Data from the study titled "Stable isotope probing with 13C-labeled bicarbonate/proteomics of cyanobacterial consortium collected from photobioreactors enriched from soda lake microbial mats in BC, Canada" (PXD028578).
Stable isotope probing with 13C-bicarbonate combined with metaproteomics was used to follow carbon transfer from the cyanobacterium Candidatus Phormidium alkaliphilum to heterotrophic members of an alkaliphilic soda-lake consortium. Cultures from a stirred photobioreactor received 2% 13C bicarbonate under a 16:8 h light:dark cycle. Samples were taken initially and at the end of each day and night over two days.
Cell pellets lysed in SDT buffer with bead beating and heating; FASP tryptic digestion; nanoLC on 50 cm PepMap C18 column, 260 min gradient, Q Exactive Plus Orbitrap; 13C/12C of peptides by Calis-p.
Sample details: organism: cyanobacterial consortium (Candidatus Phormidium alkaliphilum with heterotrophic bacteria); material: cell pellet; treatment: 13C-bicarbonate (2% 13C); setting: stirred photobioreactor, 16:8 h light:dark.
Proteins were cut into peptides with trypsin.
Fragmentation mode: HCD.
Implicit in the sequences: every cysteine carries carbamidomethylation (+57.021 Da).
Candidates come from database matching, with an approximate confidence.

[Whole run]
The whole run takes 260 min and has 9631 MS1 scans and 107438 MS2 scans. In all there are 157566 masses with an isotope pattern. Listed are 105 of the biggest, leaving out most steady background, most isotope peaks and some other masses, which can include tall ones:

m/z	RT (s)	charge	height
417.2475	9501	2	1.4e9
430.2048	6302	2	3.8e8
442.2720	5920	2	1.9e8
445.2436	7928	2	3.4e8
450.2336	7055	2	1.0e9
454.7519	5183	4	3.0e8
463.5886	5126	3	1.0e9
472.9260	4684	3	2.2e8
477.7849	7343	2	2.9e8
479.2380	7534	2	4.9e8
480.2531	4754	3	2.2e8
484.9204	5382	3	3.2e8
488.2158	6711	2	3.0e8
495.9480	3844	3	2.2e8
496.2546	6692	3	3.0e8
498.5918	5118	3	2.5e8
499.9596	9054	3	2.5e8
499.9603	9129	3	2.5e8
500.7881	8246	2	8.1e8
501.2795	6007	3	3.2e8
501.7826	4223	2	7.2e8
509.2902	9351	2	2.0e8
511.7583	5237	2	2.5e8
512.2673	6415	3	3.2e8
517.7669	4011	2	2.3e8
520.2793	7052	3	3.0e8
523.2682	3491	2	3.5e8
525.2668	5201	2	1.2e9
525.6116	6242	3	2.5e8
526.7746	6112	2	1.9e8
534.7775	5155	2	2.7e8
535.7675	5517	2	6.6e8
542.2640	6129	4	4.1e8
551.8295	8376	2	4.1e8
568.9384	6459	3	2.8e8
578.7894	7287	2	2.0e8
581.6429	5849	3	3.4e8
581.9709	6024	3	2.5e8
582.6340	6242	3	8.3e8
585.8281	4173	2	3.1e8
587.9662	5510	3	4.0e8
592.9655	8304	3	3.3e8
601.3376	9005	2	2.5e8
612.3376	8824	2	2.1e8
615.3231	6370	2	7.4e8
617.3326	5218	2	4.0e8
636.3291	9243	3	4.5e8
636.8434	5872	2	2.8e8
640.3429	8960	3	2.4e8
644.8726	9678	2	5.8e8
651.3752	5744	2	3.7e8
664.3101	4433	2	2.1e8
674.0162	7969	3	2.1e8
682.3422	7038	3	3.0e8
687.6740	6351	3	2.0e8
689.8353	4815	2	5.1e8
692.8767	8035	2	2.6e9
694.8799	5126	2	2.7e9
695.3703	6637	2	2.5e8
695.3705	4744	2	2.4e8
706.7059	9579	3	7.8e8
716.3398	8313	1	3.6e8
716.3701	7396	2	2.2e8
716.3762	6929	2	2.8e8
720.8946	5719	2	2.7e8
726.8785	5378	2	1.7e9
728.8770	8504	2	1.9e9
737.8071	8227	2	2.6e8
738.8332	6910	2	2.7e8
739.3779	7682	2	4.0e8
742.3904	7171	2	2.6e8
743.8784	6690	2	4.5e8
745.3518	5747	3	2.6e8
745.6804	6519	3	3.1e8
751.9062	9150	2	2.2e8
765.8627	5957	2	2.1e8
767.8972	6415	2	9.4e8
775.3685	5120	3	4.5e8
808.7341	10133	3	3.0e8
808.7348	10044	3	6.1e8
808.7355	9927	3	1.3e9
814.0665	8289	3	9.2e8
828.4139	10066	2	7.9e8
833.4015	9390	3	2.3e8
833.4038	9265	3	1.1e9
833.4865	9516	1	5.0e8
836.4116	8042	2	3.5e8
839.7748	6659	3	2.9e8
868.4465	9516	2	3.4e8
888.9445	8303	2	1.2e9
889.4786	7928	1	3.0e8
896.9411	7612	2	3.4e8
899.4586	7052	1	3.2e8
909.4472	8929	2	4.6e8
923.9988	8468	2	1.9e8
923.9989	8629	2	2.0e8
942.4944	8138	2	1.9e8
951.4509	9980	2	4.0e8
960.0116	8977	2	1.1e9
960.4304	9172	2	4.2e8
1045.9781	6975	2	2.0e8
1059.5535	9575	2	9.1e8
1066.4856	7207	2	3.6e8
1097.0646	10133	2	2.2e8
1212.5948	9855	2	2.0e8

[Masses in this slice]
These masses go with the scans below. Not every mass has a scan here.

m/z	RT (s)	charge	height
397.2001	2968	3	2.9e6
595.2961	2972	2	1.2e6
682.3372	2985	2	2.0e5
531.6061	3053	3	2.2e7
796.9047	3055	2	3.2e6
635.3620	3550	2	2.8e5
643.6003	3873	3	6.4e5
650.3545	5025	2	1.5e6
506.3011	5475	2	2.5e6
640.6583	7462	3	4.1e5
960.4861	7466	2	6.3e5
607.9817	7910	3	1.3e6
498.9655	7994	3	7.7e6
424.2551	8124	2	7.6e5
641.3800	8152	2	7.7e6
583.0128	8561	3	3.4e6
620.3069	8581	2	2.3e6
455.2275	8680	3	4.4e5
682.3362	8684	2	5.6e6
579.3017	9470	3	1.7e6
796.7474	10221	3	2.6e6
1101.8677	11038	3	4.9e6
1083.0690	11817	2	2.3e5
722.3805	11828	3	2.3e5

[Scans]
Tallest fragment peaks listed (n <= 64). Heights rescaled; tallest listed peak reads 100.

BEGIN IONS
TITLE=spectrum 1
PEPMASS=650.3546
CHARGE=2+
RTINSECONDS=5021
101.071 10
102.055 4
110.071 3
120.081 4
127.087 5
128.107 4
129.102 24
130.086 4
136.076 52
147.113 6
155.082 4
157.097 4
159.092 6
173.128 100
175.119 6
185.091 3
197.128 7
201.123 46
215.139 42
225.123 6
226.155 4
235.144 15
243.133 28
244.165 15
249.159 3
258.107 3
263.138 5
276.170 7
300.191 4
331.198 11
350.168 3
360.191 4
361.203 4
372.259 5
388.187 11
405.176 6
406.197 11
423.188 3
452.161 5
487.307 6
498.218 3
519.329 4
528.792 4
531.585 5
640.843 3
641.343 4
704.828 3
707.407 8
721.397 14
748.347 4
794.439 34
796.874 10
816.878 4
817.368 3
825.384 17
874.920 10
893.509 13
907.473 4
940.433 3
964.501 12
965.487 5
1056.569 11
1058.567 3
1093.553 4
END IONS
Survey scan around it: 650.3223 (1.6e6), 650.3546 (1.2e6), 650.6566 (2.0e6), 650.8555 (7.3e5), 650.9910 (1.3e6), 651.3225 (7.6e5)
Labelled peaks:
* 147.113 = y1 +K
* 244.165 = y2 +P
* 372.259 = y3 +K
* 519.329 = y4 +F
* 707.407 = y6 +ST
* 794.439 = y7 +S
* 893.509 = y8 +V
* 1056.569 = y9 +Y
* 528.792 = y9^2+
* 243.133 = b2 +EL
* 406.197 = b3 +Y
* 129.102 = y1-18
* 130.086 = y1-17
* 226.155 = y2-18
* 225.123 = b2-18
* 388.187 = b3-18
* 102.055 = a1
* 215.139 = a2
* 640.843 = precursor-18^2+
* 641.343 = precursor-17^2+
* 350.168 = int(YVS)
* 423.188 = int(SSTF)
* 120.081 = imm F
* 136.076 = imm Y
Top hit: ELYVSSTFKPK with an M+1 precursor - 0.90

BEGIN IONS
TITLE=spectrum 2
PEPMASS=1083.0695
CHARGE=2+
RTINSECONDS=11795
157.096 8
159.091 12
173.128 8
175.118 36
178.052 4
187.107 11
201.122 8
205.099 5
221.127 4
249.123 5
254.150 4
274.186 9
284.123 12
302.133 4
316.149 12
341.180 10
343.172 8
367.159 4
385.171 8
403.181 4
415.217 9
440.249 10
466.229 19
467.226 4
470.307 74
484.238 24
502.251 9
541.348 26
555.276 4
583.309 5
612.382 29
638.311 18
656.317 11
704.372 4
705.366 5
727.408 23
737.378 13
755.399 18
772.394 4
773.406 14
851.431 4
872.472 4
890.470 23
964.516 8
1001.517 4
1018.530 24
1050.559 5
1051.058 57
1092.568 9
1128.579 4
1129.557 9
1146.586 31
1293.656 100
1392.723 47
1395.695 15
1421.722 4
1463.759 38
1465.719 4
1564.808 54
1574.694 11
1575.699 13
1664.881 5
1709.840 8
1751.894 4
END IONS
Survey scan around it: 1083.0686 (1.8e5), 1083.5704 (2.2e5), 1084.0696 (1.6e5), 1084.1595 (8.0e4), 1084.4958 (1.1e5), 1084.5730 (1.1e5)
Labelled peaks:
* 175.118 = y1 +R
* 274.186 = y2 +V
* 470.307 = y4 +PV
* 541.348 = y5 +A
* 612.382 = y6 +A
* 727.408 = y7 +D
* 890.470 = y8 +Y
* 1018.530 = y9 +Q
* 1146.586 = y10 +Q
* 1293.656 = y11 +F
* 1392.723 = y12 +V
* 1463.759 = y13 +A
* 1564.808 = y14 +T
* 187.107 = b2 +VS
* 415.217 = b4 +ID
* 502.251 = b5 +S
* 773.406 = b8 +VTA
* 872.472 = b9 +V
* 1128.579 = y10-18
* 1129.557 = y10-17
* 484.238 = b5-18
* 583.309 = b6-18
* 755.399 = b8-18
* 173.128 = int(SI-28)
* 201.122 = int(SI)
* 284.123 = int(DSV-18)
* 302.133 = int(DSV)
* 316.149 = int(SID)
* 403.181 = int(SIDS)
Top hit: VSIDSVTAVFQQYDAAPVVR - 0.98

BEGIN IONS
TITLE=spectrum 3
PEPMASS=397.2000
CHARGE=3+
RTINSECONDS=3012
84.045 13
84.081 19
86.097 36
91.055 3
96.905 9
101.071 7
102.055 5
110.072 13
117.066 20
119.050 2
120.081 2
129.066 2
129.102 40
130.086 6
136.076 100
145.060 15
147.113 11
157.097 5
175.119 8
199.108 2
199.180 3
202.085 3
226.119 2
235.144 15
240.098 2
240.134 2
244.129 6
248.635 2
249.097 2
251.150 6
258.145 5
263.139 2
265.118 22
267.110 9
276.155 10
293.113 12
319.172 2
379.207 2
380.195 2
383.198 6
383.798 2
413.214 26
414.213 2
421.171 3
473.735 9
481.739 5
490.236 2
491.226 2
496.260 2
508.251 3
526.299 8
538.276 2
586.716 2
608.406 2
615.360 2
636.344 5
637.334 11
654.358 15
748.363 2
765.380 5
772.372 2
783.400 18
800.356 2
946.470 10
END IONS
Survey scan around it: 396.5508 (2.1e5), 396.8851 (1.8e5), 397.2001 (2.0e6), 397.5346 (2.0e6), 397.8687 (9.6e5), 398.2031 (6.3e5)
Labelled peaks:
* 147.113 = y1 +K
* 276.155 = y2 +E
* 413.214 = y3 +H
* 526.299 = y4 +L
* 654.358 = y5 +Q
* 783.400 = y6 +E
* 946.470 = y7 +Y
* 473.735 = y7^2+
* 145.060 = b2 +SG
* 244.129 = b3 +V
* 129.102 = y1-18
* 130.086 = y1-17
* 258.145 = y2-18
* 636.344 = y5-18
* 637.334 = y5-17
* 319.172 = y5-17^2+
* 383.198 = y6-18^2+
* 226.119 = b3-18
* 117.066 = a2
* 157.097 = int(GV)
* 235.144 = int(VY-28)
* 249.097 = int(HE-18)
* 251.150 = int(LH)
* 263.139 = int(VY)
* 265.118 = int(YE-28)
* 267.110 = int(HE)
* 293.113 = int(YE)
* 379.207 = int(QLH)
* 380.195 = int(LHE)
* 421.171 = int(YEQ)
* 508.251 = int(EQLH)
* 84.045 = imm E-18
* 84.081 = imm K-17
* 86.097 = imm L/I
* 101.071 = imm Q
* 102.055 = imm E
* 110.072 = imm H
* 136.076 = imm Y
Top hit: SGVYEQLHEK - 0.99

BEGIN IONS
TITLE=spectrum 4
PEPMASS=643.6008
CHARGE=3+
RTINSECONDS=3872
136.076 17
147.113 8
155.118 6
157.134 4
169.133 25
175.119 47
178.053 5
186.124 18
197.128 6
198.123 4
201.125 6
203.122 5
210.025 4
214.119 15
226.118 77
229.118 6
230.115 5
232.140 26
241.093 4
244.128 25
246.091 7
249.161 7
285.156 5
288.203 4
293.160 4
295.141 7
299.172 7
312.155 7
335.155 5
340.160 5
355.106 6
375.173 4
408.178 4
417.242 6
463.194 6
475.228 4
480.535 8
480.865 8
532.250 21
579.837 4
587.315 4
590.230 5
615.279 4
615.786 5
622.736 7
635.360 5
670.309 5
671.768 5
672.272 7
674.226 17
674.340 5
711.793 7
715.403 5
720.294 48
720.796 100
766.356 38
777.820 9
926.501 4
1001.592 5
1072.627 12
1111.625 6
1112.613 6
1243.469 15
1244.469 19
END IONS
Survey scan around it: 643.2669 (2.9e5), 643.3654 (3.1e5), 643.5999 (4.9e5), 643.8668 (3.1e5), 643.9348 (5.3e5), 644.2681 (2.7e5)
Labelled peaks: no ion series assigned
Top hit: none found

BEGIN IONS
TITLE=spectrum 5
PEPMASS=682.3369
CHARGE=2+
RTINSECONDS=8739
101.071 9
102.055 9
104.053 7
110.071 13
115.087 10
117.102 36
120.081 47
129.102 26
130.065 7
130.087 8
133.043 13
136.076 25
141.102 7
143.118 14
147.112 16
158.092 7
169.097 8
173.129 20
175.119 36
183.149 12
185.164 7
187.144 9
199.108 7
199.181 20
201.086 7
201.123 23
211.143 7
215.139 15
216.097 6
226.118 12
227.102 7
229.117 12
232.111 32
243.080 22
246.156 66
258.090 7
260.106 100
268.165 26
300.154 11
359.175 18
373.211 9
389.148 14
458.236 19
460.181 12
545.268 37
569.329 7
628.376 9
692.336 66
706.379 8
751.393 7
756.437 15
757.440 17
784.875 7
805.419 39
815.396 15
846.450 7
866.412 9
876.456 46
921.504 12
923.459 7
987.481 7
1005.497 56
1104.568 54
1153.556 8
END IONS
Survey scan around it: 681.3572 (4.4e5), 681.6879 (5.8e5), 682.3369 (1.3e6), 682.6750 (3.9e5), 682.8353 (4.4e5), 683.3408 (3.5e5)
Labelled peaks:
* 175.119 = y1 +R
* 246.156 = y2 +A
* 458.236 = y4 +PD
* 545.268 = y5 +S
* 692.336 = y6 +F
* 805.419 = y7 +L
* 876.456 = y8 +A
* 1005.497 = y9 +E
* 1104.568 = y10 +V
* 260.106 = b2 +VC
* 359.175 = b3 +V
* 158.092 = y1-17
* 987.481 = y9-18
* 232.111 = a2
* 201.086 = int(EA)
* 201.123 = int(VE-28)
* 229.117 = int(VE)
* 300.154 = int(VEA)
* 389.148 = int(CVE)
* 102.055 = imm E
* 120.081 = imm F
* 133.043 = imm C(cam)
Top hit: VCVEALFSPDAR - 0.99

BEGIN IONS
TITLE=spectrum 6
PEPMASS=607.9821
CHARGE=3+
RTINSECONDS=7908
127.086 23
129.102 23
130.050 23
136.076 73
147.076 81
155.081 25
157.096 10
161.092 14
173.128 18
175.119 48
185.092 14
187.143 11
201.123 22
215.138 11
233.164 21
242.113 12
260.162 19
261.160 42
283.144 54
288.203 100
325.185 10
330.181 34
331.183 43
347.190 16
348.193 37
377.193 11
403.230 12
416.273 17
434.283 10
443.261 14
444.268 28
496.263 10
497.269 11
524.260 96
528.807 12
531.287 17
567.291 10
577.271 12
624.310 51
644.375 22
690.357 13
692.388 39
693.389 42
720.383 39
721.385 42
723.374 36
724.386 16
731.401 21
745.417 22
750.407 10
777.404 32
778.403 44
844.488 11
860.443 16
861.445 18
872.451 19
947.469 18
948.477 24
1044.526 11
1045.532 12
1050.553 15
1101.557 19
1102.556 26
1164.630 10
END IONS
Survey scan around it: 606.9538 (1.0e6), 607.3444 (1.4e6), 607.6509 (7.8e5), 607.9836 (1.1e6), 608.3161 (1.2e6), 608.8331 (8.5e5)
Labelled peaks:
* 175.119 = y1 +R
* 567.291 = y4 +QTY
* 624.310 = y5 +G
* 723.374 = y6 +V
* 1050.553 = y9 +DLV
* 283.144 = a2
* 136.076 = imm Y
Top hit: FYPNHLDLVVGQTYR - 0.85

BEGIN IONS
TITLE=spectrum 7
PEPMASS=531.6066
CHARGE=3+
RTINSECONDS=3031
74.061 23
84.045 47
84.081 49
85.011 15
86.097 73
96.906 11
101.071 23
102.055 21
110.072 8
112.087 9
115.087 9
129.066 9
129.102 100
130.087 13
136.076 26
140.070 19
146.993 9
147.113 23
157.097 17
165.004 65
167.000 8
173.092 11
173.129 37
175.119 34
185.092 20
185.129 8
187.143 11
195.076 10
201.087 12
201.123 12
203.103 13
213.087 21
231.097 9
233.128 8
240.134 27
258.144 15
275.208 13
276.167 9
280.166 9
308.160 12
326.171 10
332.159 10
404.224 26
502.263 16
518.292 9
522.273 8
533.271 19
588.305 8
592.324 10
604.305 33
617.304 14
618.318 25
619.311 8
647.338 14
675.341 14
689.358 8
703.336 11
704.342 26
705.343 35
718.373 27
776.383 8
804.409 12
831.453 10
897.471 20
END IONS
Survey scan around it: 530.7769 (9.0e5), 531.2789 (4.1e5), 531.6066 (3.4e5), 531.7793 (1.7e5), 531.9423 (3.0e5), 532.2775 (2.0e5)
Labelled peaks:
* 175.119 = y1 +R
* 404.224 = y4 +SAA
* 533.271 = y5 +E
* 604.305 = y6 +A
* 675.341 = y7 +A
* 776.383 = y8 +T
* 704.342 = y14^2+
* 618.318 = b6
* 689.358 = b7 +A
* 74.061 = imm T
* 84.045 = imm E-18
* 84.081 = imm K-17
* 101.071 = imm Q
* 102.055 = imm E
* 112.087 = imm R-17
* 136.076 = imm Y
Top hit: KGTPYAAQTAAESAAR - 0.99

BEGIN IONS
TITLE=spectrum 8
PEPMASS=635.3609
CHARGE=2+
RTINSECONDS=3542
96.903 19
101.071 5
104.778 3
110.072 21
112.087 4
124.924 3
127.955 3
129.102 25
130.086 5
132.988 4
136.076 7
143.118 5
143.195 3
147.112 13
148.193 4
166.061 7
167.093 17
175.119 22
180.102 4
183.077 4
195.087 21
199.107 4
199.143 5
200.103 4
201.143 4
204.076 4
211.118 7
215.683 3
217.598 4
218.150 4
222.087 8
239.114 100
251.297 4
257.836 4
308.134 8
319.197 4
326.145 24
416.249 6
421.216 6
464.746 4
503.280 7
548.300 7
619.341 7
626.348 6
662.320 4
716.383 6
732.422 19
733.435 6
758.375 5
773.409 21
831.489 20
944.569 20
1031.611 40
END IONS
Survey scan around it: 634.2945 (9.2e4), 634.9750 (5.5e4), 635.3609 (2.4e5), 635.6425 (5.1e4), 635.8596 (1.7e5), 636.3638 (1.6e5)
Labelled peaks:
* 147.112 = y1 +K
* 218.150 = y2 +A
* 319.197 = y3 +T
* 548.300 = y6 +TGA
* 619.341 = y7 +A
* 732.422 = y8 +I
* 831.489 = y9 +V
* 416.249 = y9^2+
* 944.569 = y10 +I
* 1031.611 = y11 +S
* 239.114 = b2 +TH
* 326.145 = b3 +S
* 129.102 = y1-18
* 130.086 = y1-17
* 308.134 = b3-18
* 421.216 = b4-18
* 211.118 = a2
* 626.348 = precursor-18^2+
* 110.072 = imm H
Top hit: THSIVIATGATAK - 0.99

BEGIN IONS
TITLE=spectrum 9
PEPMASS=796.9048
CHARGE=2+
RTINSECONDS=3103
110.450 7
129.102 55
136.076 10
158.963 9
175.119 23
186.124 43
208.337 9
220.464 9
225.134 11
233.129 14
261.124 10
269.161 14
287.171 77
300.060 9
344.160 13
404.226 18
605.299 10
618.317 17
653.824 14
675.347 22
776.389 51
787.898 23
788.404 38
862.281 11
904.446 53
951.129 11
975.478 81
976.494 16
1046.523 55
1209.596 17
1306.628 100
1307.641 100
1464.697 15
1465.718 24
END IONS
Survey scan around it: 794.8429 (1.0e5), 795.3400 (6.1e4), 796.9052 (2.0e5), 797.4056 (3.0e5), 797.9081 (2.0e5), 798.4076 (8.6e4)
Same neutral mass as scan 7, at another charge. Shared peaks include scan 7's b6, y1, y4, y7 and y8.
Labelled peaks:
* 175.119 = y1 +R
* 404.226 = y4 +SAA
* 675.347 = y7 +AAE
* 776.389 = y8 +T
* 904.446 = y9 +Q
* 975.478 = y10 +A
* 1046.523 = y11 +A
* 1209.596 = y12 +Y
* 605.299 = y12^2+
* 1306.628 = y13 +P
* 653.824 = y13^2+
* 1464.697 = y15 +GT
* 186.124 = b2 +KG
* 287.171 = b3 +T
* 618.317 = b6 +PYA
* 269.161 = b3-18
* 787.898 = precursor-18^2+
* 233.129 = int(PY-28)
* 261.124 = int(PY)
* 136.076 = imm Y
* 788.404 = precursor-18^2+ isotope
* 1307.641 = y13 isotope
Top hit: KGTPYAAQTAAESAAR - 0.99

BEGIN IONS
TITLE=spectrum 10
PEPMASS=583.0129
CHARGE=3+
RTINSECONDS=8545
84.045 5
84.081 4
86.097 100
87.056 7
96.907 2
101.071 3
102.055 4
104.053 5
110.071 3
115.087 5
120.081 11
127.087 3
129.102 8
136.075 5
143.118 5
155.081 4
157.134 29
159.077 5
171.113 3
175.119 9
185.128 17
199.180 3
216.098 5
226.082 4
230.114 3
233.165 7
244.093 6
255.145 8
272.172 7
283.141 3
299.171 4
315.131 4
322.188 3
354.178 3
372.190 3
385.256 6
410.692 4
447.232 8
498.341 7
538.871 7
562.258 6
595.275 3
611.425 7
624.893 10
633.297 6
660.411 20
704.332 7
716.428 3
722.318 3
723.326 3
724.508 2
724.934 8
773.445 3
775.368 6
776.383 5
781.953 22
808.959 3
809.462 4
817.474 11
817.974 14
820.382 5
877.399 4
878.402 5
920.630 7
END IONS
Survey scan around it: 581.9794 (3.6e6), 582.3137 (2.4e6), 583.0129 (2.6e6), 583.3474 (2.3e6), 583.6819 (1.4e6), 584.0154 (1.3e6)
Labelled peaks:
* 175.119 = y1 +R
* 272.172 = y2 +P
* 385.256 = y3 +L
* 498.341 = y4 +L
* 611.425 = y5 +L
* 724.508 = y6 +I
* 920.630 = y8 +PV
* 538.871 = y9^2+ +R
* 624.893 = y11^2+ +GD
* 660.411 = y12^2+ +A
* 724.934 = y13^2+ +E
* 781.953 = y14^2+ +N
* 817.474 = y15^2+ +A
* 185.128 = b2 +LA
* 299.171 = b3 +N
* 255.145 = y2-17
* 773.445 = y14-17^2+
* 808.959 = y15-17^2+
* 157.134 = a2
* 216.098 = int(NE-28)
* 226.082 = int(NE-18)
* 244.093 = int(NE)
* 315.131 = int(ANE)
* 84.045 = imm E-18
* 86.097 = imm L/I
* 87.056 = imm N
* 102.055 = imm E
* 809.462 = y15-17^2+ isotope
* 817.974 = y15^2+ isotope
Top hit: LANEAGDRPVILLLPR - 0.99

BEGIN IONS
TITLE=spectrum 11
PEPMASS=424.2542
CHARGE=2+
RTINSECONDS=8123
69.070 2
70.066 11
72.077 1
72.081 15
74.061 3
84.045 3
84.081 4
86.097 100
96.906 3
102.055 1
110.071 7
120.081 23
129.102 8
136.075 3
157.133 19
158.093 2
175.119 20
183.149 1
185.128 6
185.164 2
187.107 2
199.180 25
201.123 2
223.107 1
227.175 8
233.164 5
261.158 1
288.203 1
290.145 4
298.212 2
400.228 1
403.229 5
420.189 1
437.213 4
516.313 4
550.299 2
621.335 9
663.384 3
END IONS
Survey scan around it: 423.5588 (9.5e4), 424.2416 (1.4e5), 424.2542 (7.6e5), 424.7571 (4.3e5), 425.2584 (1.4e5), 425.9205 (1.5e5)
Labelled peaks:
* 175.119 = y1 +R
* 290.145 = y2 +D
* 437.213 = y3 +F
* 550.299 = y4 +I
* 621.335 = y5 +A
* 227.175 = b2 +LL
* 298.212 = b3 +A
* 158.093 = y1-17
* 420.189 = y3-17
* 199.180 = a2
* 157.133 = int(LA-28)
* 185.128 = int(LA)
* 233.164 = int(IF-28)
* 261.158 = int(IF)
* 86.097 = imm L/I
* 120.081 = imm F
Top hit: LLAIFDR - 0.99

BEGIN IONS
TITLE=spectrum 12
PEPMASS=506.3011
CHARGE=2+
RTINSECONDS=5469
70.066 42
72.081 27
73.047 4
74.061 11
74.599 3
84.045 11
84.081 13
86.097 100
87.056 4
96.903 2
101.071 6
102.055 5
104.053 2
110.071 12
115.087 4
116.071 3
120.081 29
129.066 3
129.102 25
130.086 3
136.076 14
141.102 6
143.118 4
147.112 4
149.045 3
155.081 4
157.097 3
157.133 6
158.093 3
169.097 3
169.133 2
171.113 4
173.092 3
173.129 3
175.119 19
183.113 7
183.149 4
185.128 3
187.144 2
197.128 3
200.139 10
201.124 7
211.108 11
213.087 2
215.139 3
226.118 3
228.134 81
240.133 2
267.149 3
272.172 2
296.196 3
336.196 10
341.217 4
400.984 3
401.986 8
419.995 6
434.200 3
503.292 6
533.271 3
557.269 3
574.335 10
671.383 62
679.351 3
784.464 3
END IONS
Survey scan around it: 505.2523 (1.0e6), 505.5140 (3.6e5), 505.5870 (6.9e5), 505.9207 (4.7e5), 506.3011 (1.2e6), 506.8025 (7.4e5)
Labelled peaks:
* 175.119 = y1 +R
* 503.292 = y5
* 574.335 = y6 +A
* 671.383 = y7 +P
* 336.196 = y7^2+
* 784.464 = y8 +I
* 228.134 = b2 +LN
* 341.217 = b3 +I
* 158.093 = y1-17
* 211.108 = b2-17
* 200.139 = a2
* 101.071 = int(AG-28)
* 129.066 = int(AG)
* 141.102 = int(PA-28)
* 143.118 = int(AV-28)
* 155.081 = int(TA-18)
* 169.097 = int(PA)
* 171.113 = int(AV)
* 173.092 = int(TA)
* 226.118 = int(PAG)
* 70.066 = imm P
* 72.081 = imm V
* 74.061 = imm T
* 86.097 = imm L/I
* 87.056 = imm N
Top hit: LNIPAGTAVR - 0.99

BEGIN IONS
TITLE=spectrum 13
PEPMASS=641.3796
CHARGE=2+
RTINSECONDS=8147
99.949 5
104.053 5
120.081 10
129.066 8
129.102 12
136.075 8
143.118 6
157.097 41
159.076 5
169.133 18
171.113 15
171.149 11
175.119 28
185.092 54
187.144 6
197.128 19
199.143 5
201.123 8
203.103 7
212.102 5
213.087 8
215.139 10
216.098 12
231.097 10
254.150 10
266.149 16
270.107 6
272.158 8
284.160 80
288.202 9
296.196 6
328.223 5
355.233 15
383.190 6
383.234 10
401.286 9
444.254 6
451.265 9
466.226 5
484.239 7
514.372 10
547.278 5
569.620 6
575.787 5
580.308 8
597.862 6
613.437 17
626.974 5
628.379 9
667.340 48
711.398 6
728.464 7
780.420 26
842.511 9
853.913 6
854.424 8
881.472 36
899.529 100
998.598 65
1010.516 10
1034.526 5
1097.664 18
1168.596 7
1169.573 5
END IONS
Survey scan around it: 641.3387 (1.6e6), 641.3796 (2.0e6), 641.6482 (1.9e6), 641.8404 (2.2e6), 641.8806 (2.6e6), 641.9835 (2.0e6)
Labelled peaks:
* 175.119 = y1 +R
* 288.202 = y2 +L
* 401.286 = y3 +I
* 514.372 = y4 +I
* 613.437 = y5 +V
* 728.464 = y6 +D
* 842.511 = y7 +N
* 899.529 = y8 +G
* 998.598 = y9 +V
* 1097.664 = y10 +V
* 597.862 = y11^2+ +P
* 185.092 = b2 +SP
* 284.160 = b3 +V
* 881.472 = b9
* 266.149 = b3-18
* 157.097 = a2
* 169.133 = int(PV-28)
* 171.149 = int(VV-28)
* 197.128 = int(PV)
* 199.143 = int(VV)
* 296.196 = int(PVV)
Top hit: SPVVGNDVIILR - 0.99

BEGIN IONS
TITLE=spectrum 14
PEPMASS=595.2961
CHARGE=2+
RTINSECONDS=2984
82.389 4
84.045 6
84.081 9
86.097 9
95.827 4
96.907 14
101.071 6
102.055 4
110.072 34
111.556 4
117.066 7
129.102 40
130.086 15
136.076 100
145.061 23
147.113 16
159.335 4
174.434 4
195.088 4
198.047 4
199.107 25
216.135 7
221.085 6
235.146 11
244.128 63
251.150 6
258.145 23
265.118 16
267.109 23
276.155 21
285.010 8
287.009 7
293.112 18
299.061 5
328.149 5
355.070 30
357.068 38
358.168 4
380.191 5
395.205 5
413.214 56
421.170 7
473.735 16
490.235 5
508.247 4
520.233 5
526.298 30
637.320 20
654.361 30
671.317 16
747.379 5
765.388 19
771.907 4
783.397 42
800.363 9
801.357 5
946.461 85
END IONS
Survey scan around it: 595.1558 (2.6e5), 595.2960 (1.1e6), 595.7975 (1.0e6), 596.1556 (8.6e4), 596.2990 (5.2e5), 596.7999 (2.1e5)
The same neutral mass as scan 3, in a different charge state and at about the same time. Recurring here: scan 3's y1, y2, y3, y4, y5, y6, y7 and y7^2+.
Labelled peaks:
* 147.113 = y1 +K
* 276.155 = y2 +E
* 413.214 = y3 +H
* 526.298 = y4 +L
* 654.361 = y5 +Q
* 783.397 = y6 +E
* 946.461 = y7 +Y
* 473.735 = y7^2+
* 145.061 = b2 +SG
* 244.128 = b3 +V
* 129.102 = y1-18
* 130.086 = y1-17
* 258.145 = y2-18
* 395.205 = y3-18
* 765.388 = y6-18
* 117.066 = a2
* 216.135 = a3
* 251.150 = int(LH)
* 265.118 = int(YE-28)
* 267.109 = int(HE)
* 293.112 = int(YE)
* 380.191 = int(LHE)
* 421.170 = int(YEQ)
* 84.045 = imm E-18
* 84.081 = imm K-17
* 86.097 = imm L/I
* 101.071 = imm Q
* 102.055 = imm E
* 110.072 = imm H
* 136.076 = imm Y
Top hit: SGVYEQLHEK - 0.99

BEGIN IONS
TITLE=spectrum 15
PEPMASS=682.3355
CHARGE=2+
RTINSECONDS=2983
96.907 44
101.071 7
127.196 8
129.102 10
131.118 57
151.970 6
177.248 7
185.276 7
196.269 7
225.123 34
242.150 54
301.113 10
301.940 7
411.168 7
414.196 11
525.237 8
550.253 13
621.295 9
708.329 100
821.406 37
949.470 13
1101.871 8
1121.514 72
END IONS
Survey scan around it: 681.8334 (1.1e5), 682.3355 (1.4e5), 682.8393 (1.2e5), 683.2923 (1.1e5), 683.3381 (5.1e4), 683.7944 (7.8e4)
Labelled peaks:
* 550.253 = y5
* 621.295 = y6 +A
* 708.329 = y7 +S
* 821.406 = y8 +L
* 949.470 = y9 +Q
* 1121.514 = y11 +GD
* 242.150 = b2 +LQ
* 414.196 = b4 +GD
* 225.123 = b2-17
* 525.237 = b5-17
* 301.113 = int(QGD)
* 101.071 = imm Q
Top hit: LQGDQLSASSSNR with an M+1 precursor - 0.99

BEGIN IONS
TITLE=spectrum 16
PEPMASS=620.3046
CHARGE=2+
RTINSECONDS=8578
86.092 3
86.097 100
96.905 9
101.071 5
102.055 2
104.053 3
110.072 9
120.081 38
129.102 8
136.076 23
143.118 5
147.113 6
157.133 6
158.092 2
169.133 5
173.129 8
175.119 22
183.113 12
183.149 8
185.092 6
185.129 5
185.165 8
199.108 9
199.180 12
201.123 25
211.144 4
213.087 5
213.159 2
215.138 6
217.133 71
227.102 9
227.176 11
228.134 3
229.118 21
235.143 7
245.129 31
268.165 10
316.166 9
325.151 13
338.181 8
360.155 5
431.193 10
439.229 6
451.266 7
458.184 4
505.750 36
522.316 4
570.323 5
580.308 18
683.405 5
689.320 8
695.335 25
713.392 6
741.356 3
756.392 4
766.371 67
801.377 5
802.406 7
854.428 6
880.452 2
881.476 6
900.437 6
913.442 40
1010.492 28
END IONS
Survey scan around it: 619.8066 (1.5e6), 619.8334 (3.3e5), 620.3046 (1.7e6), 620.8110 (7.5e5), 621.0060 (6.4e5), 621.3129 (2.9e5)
Labelled peaks:
* 175.119 = y1 +R
* 338.181 = y2 +Y
* 451.266 = y3 +L
* 580.308 = y4 +E
* 695.335 = y5 +D
* 766.371 = y6 +A
* 913.442 = y7 +F
* 1010.492 = y8 +P
* 505.750 = y8^2+
* 229.118 = b2 +ID
* 158.092 = y1-17
* 201.123 = a2
* 185.092 = int(DP-28)
* 213.087 = int(DP)
* 217.133 = int(PF-28)
* 245.129 = int(PF)
* 316.166 = int(PFA)
* 360.155 = int(DPF)
* 431.193 = int(DPFA)
* 86.097 = imm L/I
* 102.055 = imm E
* 120.081 = imm F
* 136.076 = imm Y
Top hit: IDPFADELYR with an M+1 precursor - 0.99

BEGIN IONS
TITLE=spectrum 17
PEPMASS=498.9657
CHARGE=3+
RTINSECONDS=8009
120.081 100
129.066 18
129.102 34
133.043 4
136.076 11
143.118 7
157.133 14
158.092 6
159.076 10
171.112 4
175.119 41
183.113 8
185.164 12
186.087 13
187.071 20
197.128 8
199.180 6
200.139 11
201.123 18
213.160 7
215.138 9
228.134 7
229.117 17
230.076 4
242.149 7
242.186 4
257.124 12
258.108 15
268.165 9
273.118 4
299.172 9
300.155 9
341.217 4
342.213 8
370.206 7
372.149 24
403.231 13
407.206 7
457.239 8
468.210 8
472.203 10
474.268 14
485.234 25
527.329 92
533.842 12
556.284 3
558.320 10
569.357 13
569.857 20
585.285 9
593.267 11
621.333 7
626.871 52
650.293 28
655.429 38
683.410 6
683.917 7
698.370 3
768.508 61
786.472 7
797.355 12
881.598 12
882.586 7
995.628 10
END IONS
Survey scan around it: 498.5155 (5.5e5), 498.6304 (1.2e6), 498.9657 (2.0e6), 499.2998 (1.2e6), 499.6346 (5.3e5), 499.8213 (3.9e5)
Labelled peaks:
* 175.119 = y1 +R
* 626.871 = y11^2+
* 683.410 = y12^2+ +I
* 242.149 = b2 +QI
* 341.217 = b3 +V
* 158.092 = y1-17
* 683.917 = y12^2+ isotope
Top hit: QIVRPSITPEVVR with an M+1 precursor - 0.25

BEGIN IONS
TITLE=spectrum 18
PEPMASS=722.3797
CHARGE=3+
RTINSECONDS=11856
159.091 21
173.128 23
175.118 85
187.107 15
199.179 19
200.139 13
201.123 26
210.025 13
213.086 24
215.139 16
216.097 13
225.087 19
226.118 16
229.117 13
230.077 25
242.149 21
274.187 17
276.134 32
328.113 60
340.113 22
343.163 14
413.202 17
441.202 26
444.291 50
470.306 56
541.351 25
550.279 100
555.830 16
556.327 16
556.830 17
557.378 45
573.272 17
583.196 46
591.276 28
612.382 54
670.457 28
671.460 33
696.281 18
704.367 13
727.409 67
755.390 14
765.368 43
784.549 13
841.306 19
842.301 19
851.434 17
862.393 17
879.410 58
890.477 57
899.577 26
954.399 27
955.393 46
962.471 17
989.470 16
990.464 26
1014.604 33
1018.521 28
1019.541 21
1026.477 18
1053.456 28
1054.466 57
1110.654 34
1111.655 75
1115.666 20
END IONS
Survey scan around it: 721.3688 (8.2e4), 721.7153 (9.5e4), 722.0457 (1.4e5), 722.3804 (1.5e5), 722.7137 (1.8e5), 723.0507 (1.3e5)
Same neutral mass as scan 2, in a different charge state. Recurring here: that scan's y1, y2, y4, y5, y6, y7, y8 and y9.
Labelled peaks:
* 175.118 = y1 +R
* 274.187 = y2 +V
* 470.306 = y4 +PV
* 541.351 = y5 +A
* 612.382 = y6 +A
* 727.409 = y7 +D
* 890.477 = y8 +Y
* 1018.521 = y9 +Q
* 187.107 = b2 +VS
* 1019.541 = b10
* 755.390 = b8-18
Top hit: VSIDSVTAVFQQYDAAPVVR - 0.99

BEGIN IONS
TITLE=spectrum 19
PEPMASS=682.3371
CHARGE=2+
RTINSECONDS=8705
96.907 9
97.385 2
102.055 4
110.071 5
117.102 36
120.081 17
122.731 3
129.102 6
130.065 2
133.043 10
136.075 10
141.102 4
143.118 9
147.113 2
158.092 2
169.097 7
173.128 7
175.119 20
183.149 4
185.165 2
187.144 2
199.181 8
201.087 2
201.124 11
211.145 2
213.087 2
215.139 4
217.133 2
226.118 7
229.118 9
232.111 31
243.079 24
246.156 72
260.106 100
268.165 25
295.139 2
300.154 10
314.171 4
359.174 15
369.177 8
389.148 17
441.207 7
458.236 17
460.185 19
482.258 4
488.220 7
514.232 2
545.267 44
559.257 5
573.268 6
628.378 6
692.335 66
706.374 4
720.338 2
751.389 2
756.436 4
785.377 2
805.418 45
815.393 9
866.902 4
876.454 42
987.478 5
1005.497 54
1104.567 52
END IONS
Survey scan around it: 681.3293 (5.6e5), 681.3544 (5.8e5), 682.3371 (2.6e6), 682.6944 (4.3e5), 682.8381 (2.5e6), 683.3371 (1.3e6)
The same precursor as scan 5. Recurring here: scan 5's y2, y4, y5, y6, y7, y8, y9 and y10.
Labelled peaks:
* 175.119 = y1 +R
* 246.156 = y2 +A
* 458.236 = y4 +PD
* 545.267 = y5 +S
* 692.335 = y6 +F
* 805.418 = y7 +L
* 876.454 = y8 +A
* 1005.497 = y9 +E
* 1104.567 = y10 +V
* 260.106 = b2 +VC
* 359.174 = b3 +V
* 488.220 = b4 +E
* 559.257 = b5 +A
* 158.092 = y1-17
* 441.207 = y4-17
* 232.111 = a2
* 201.087 = int(EA)
* 201.124 = int(VE-28)
* 213.087 = int(PD)
* 229.118 = int(VE)
* 300.154 = int(VEA)
* 314.171 = int(EAL)
* 389.148 = int(CVE)
* 460.185 = int(CVEA)
* 102.055 = imm E
* 120.081 = imm F
* 133.043 = imm C(cam)
Top hit: VCVEALFSPDAR - 0.99

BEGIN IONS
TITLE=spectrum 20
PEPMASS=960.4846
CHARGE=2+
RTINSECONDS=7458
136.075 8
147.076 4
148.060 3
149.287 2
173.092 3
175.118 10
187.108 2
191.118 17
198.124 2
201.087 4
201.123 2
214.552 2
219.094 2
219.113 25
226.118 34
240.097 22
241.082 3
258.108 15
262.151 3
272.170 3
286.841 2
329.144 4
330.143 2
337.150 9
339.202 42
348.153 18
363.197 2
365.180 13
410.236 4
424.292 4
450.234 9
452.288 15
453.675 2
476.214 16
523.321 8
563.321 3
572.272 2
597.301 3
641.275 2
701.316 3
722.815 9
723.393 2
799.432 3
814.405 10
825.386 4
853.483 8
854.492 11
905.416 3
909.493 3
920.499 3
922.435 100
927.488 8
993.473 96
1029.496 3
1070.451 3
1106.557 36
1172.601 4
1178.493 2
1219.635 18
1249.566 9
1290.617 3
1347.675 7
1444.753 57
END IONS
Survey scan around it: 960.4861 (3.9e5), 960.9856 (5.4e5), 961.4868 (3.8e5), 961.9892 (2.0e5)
Labelled peaks:
* 175.118 = y1 +R
* 262.151 = y2 +S
* 363.197 = y3 +T
* 597.301 = y5 +AY
* 825.386 = y8 +GGN
* 922.435 = y9 +P
* 993.473 = y10 +A
* 1106.557 = y11 +I
* 1219.635 = y12 +L
* 1347.675 = y13 +Q
* 1444.753 = y14 +P
* 219.113 = b2 +FA
* 348.153 = b3 +E
* 476.214 = b4 +Q
* 701.316 = b6 +PQ
* 814.405 = b7 +L
* 927.488 = b8 +I
* 905.416 = y9-17
* 330.143 = b3-18
* 909.493 = b8-18
* 191.118 = a2
* 173.092 = int(AE-28)
* 198.124 = int(QP-28)
* 201.087 = int(AE)
* 226.118 = int(QP)
* 240.097 = int(EQ-18)
* 258.108 = int(EQ)
* 329.144 = int(AEQ)
* 339.202 = int(PQL)
* 452.288 = int(PQLI)
* 523.321 = int(PQLIA)
* 136.075 = imm Y
Top hit: FAEQPQLIAPGGNAYTSR - 0.99

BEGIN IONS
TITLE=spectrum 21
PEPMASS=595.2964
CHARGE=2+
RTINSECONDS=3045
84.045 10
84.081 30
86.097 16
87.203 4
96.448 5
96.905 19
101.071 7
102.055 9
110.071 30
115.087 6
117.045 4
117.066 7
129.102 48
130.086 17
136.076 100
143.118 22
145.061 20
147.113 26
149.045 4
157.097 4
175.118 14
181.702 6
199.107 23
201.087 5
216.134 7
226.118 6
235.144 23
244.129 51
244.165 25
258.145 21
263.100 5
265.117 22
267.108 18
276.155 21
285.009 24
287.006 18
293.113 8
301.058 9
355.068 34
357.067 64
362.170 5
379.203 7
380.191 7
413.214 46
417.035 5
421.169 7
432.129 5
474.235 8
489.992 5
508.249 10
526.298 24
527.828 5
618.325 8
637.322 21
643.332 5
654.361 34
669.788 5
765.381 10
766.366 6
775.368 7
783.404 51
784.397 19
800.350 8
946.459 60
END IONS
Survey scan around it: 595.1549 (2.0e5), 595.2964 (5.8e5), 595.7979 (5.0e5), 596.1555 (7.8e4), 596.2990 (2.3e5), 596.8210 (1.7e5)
The same neutral mass as scan 3, at another charge. Recurring here: that scan's b3, y1, y2, y3, y4, y5, y6 and y7.
Labelled peaks:
* 147.113 = y1 +K
* 276.155 = y2 +E
* 413.214 = y3 +H
* 526.298 = y4 +L
* 654.361 = y5 +Q
* 783.404 = y6 +E
* 946.459 = y7 +Y
* 145.061 = b2 +SG
* 244.129 = b3 +V
* 129.102 = y1-18
* 130.086 = y1-17
* 258.145 = y2-18
* 637.322 = y5-17
* 765.381 = y6-18
* 766.366 = y6-17
* 226.118 = b3-18
* 117.066 = a2
* 216.134 = a3
* 157.097 = int(GV)
* 265.117 = int(YE-28)
* 267.108 = int(HE)
* 293.113 = int(YE)
* 380.191 = int(LHE)
* 421.169 = int(YEQ)
* 508.249 = int(EQLH)
* 84.045 = imm E-18
* 84.081 = imm K-17
* 86.097 = imm L/I
* 101.071 = imm Q
* 102.055 = imm E
* 110.071 = imm H
* 136.076 = imm Y
Top hit: SGVYEQLHEK - 0.99

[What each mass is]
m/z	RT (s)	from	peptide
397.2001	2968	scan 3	SGVYEQLHEK
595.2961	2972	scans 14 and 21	SGVYEQLHEK
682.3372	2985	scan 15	LQGDQLSASSSNR with an M+1 precursor
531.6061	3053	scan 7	KGTPYAAQTAAESAAR
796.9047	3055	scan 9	KGTPYAAQTAAESAAR
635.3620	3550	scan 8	THSIVIATGATAK
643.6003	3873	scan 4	unknown
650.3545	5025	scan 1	ELYVSSTFKPK with an M+1 precursor
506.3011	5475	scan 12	LNIPAGTAVR
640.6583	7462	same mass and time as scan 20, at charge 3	FAEQPQLIAPGGNAYTSR
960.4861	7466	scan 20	FAEQPQLIAPGGNAYTSR
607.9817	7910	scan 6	FYPNHLDLVVGQTYR
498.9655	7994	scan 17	QIVRPSITPEVVR with an M+1 precursor (only a guess)
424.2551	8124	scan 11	LLAIFDR
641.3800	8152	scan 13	SPVVGNDVIILR
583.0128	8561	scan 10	LANEAGDRPVILLLPR
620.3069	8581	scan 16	IDPFADELYR with an M+1 precursor
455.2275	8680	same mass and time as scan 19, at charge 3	VCVEALFSPDAR
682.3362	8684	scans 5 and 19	VCVEALFSPDAR
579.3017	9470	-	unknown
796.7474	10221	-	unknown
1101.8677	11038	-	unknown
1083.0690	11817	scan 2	VSIDSVTAVFQQYDAAPVVR
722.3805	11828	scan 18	VSIDSVTAVFQQYDAAPVVR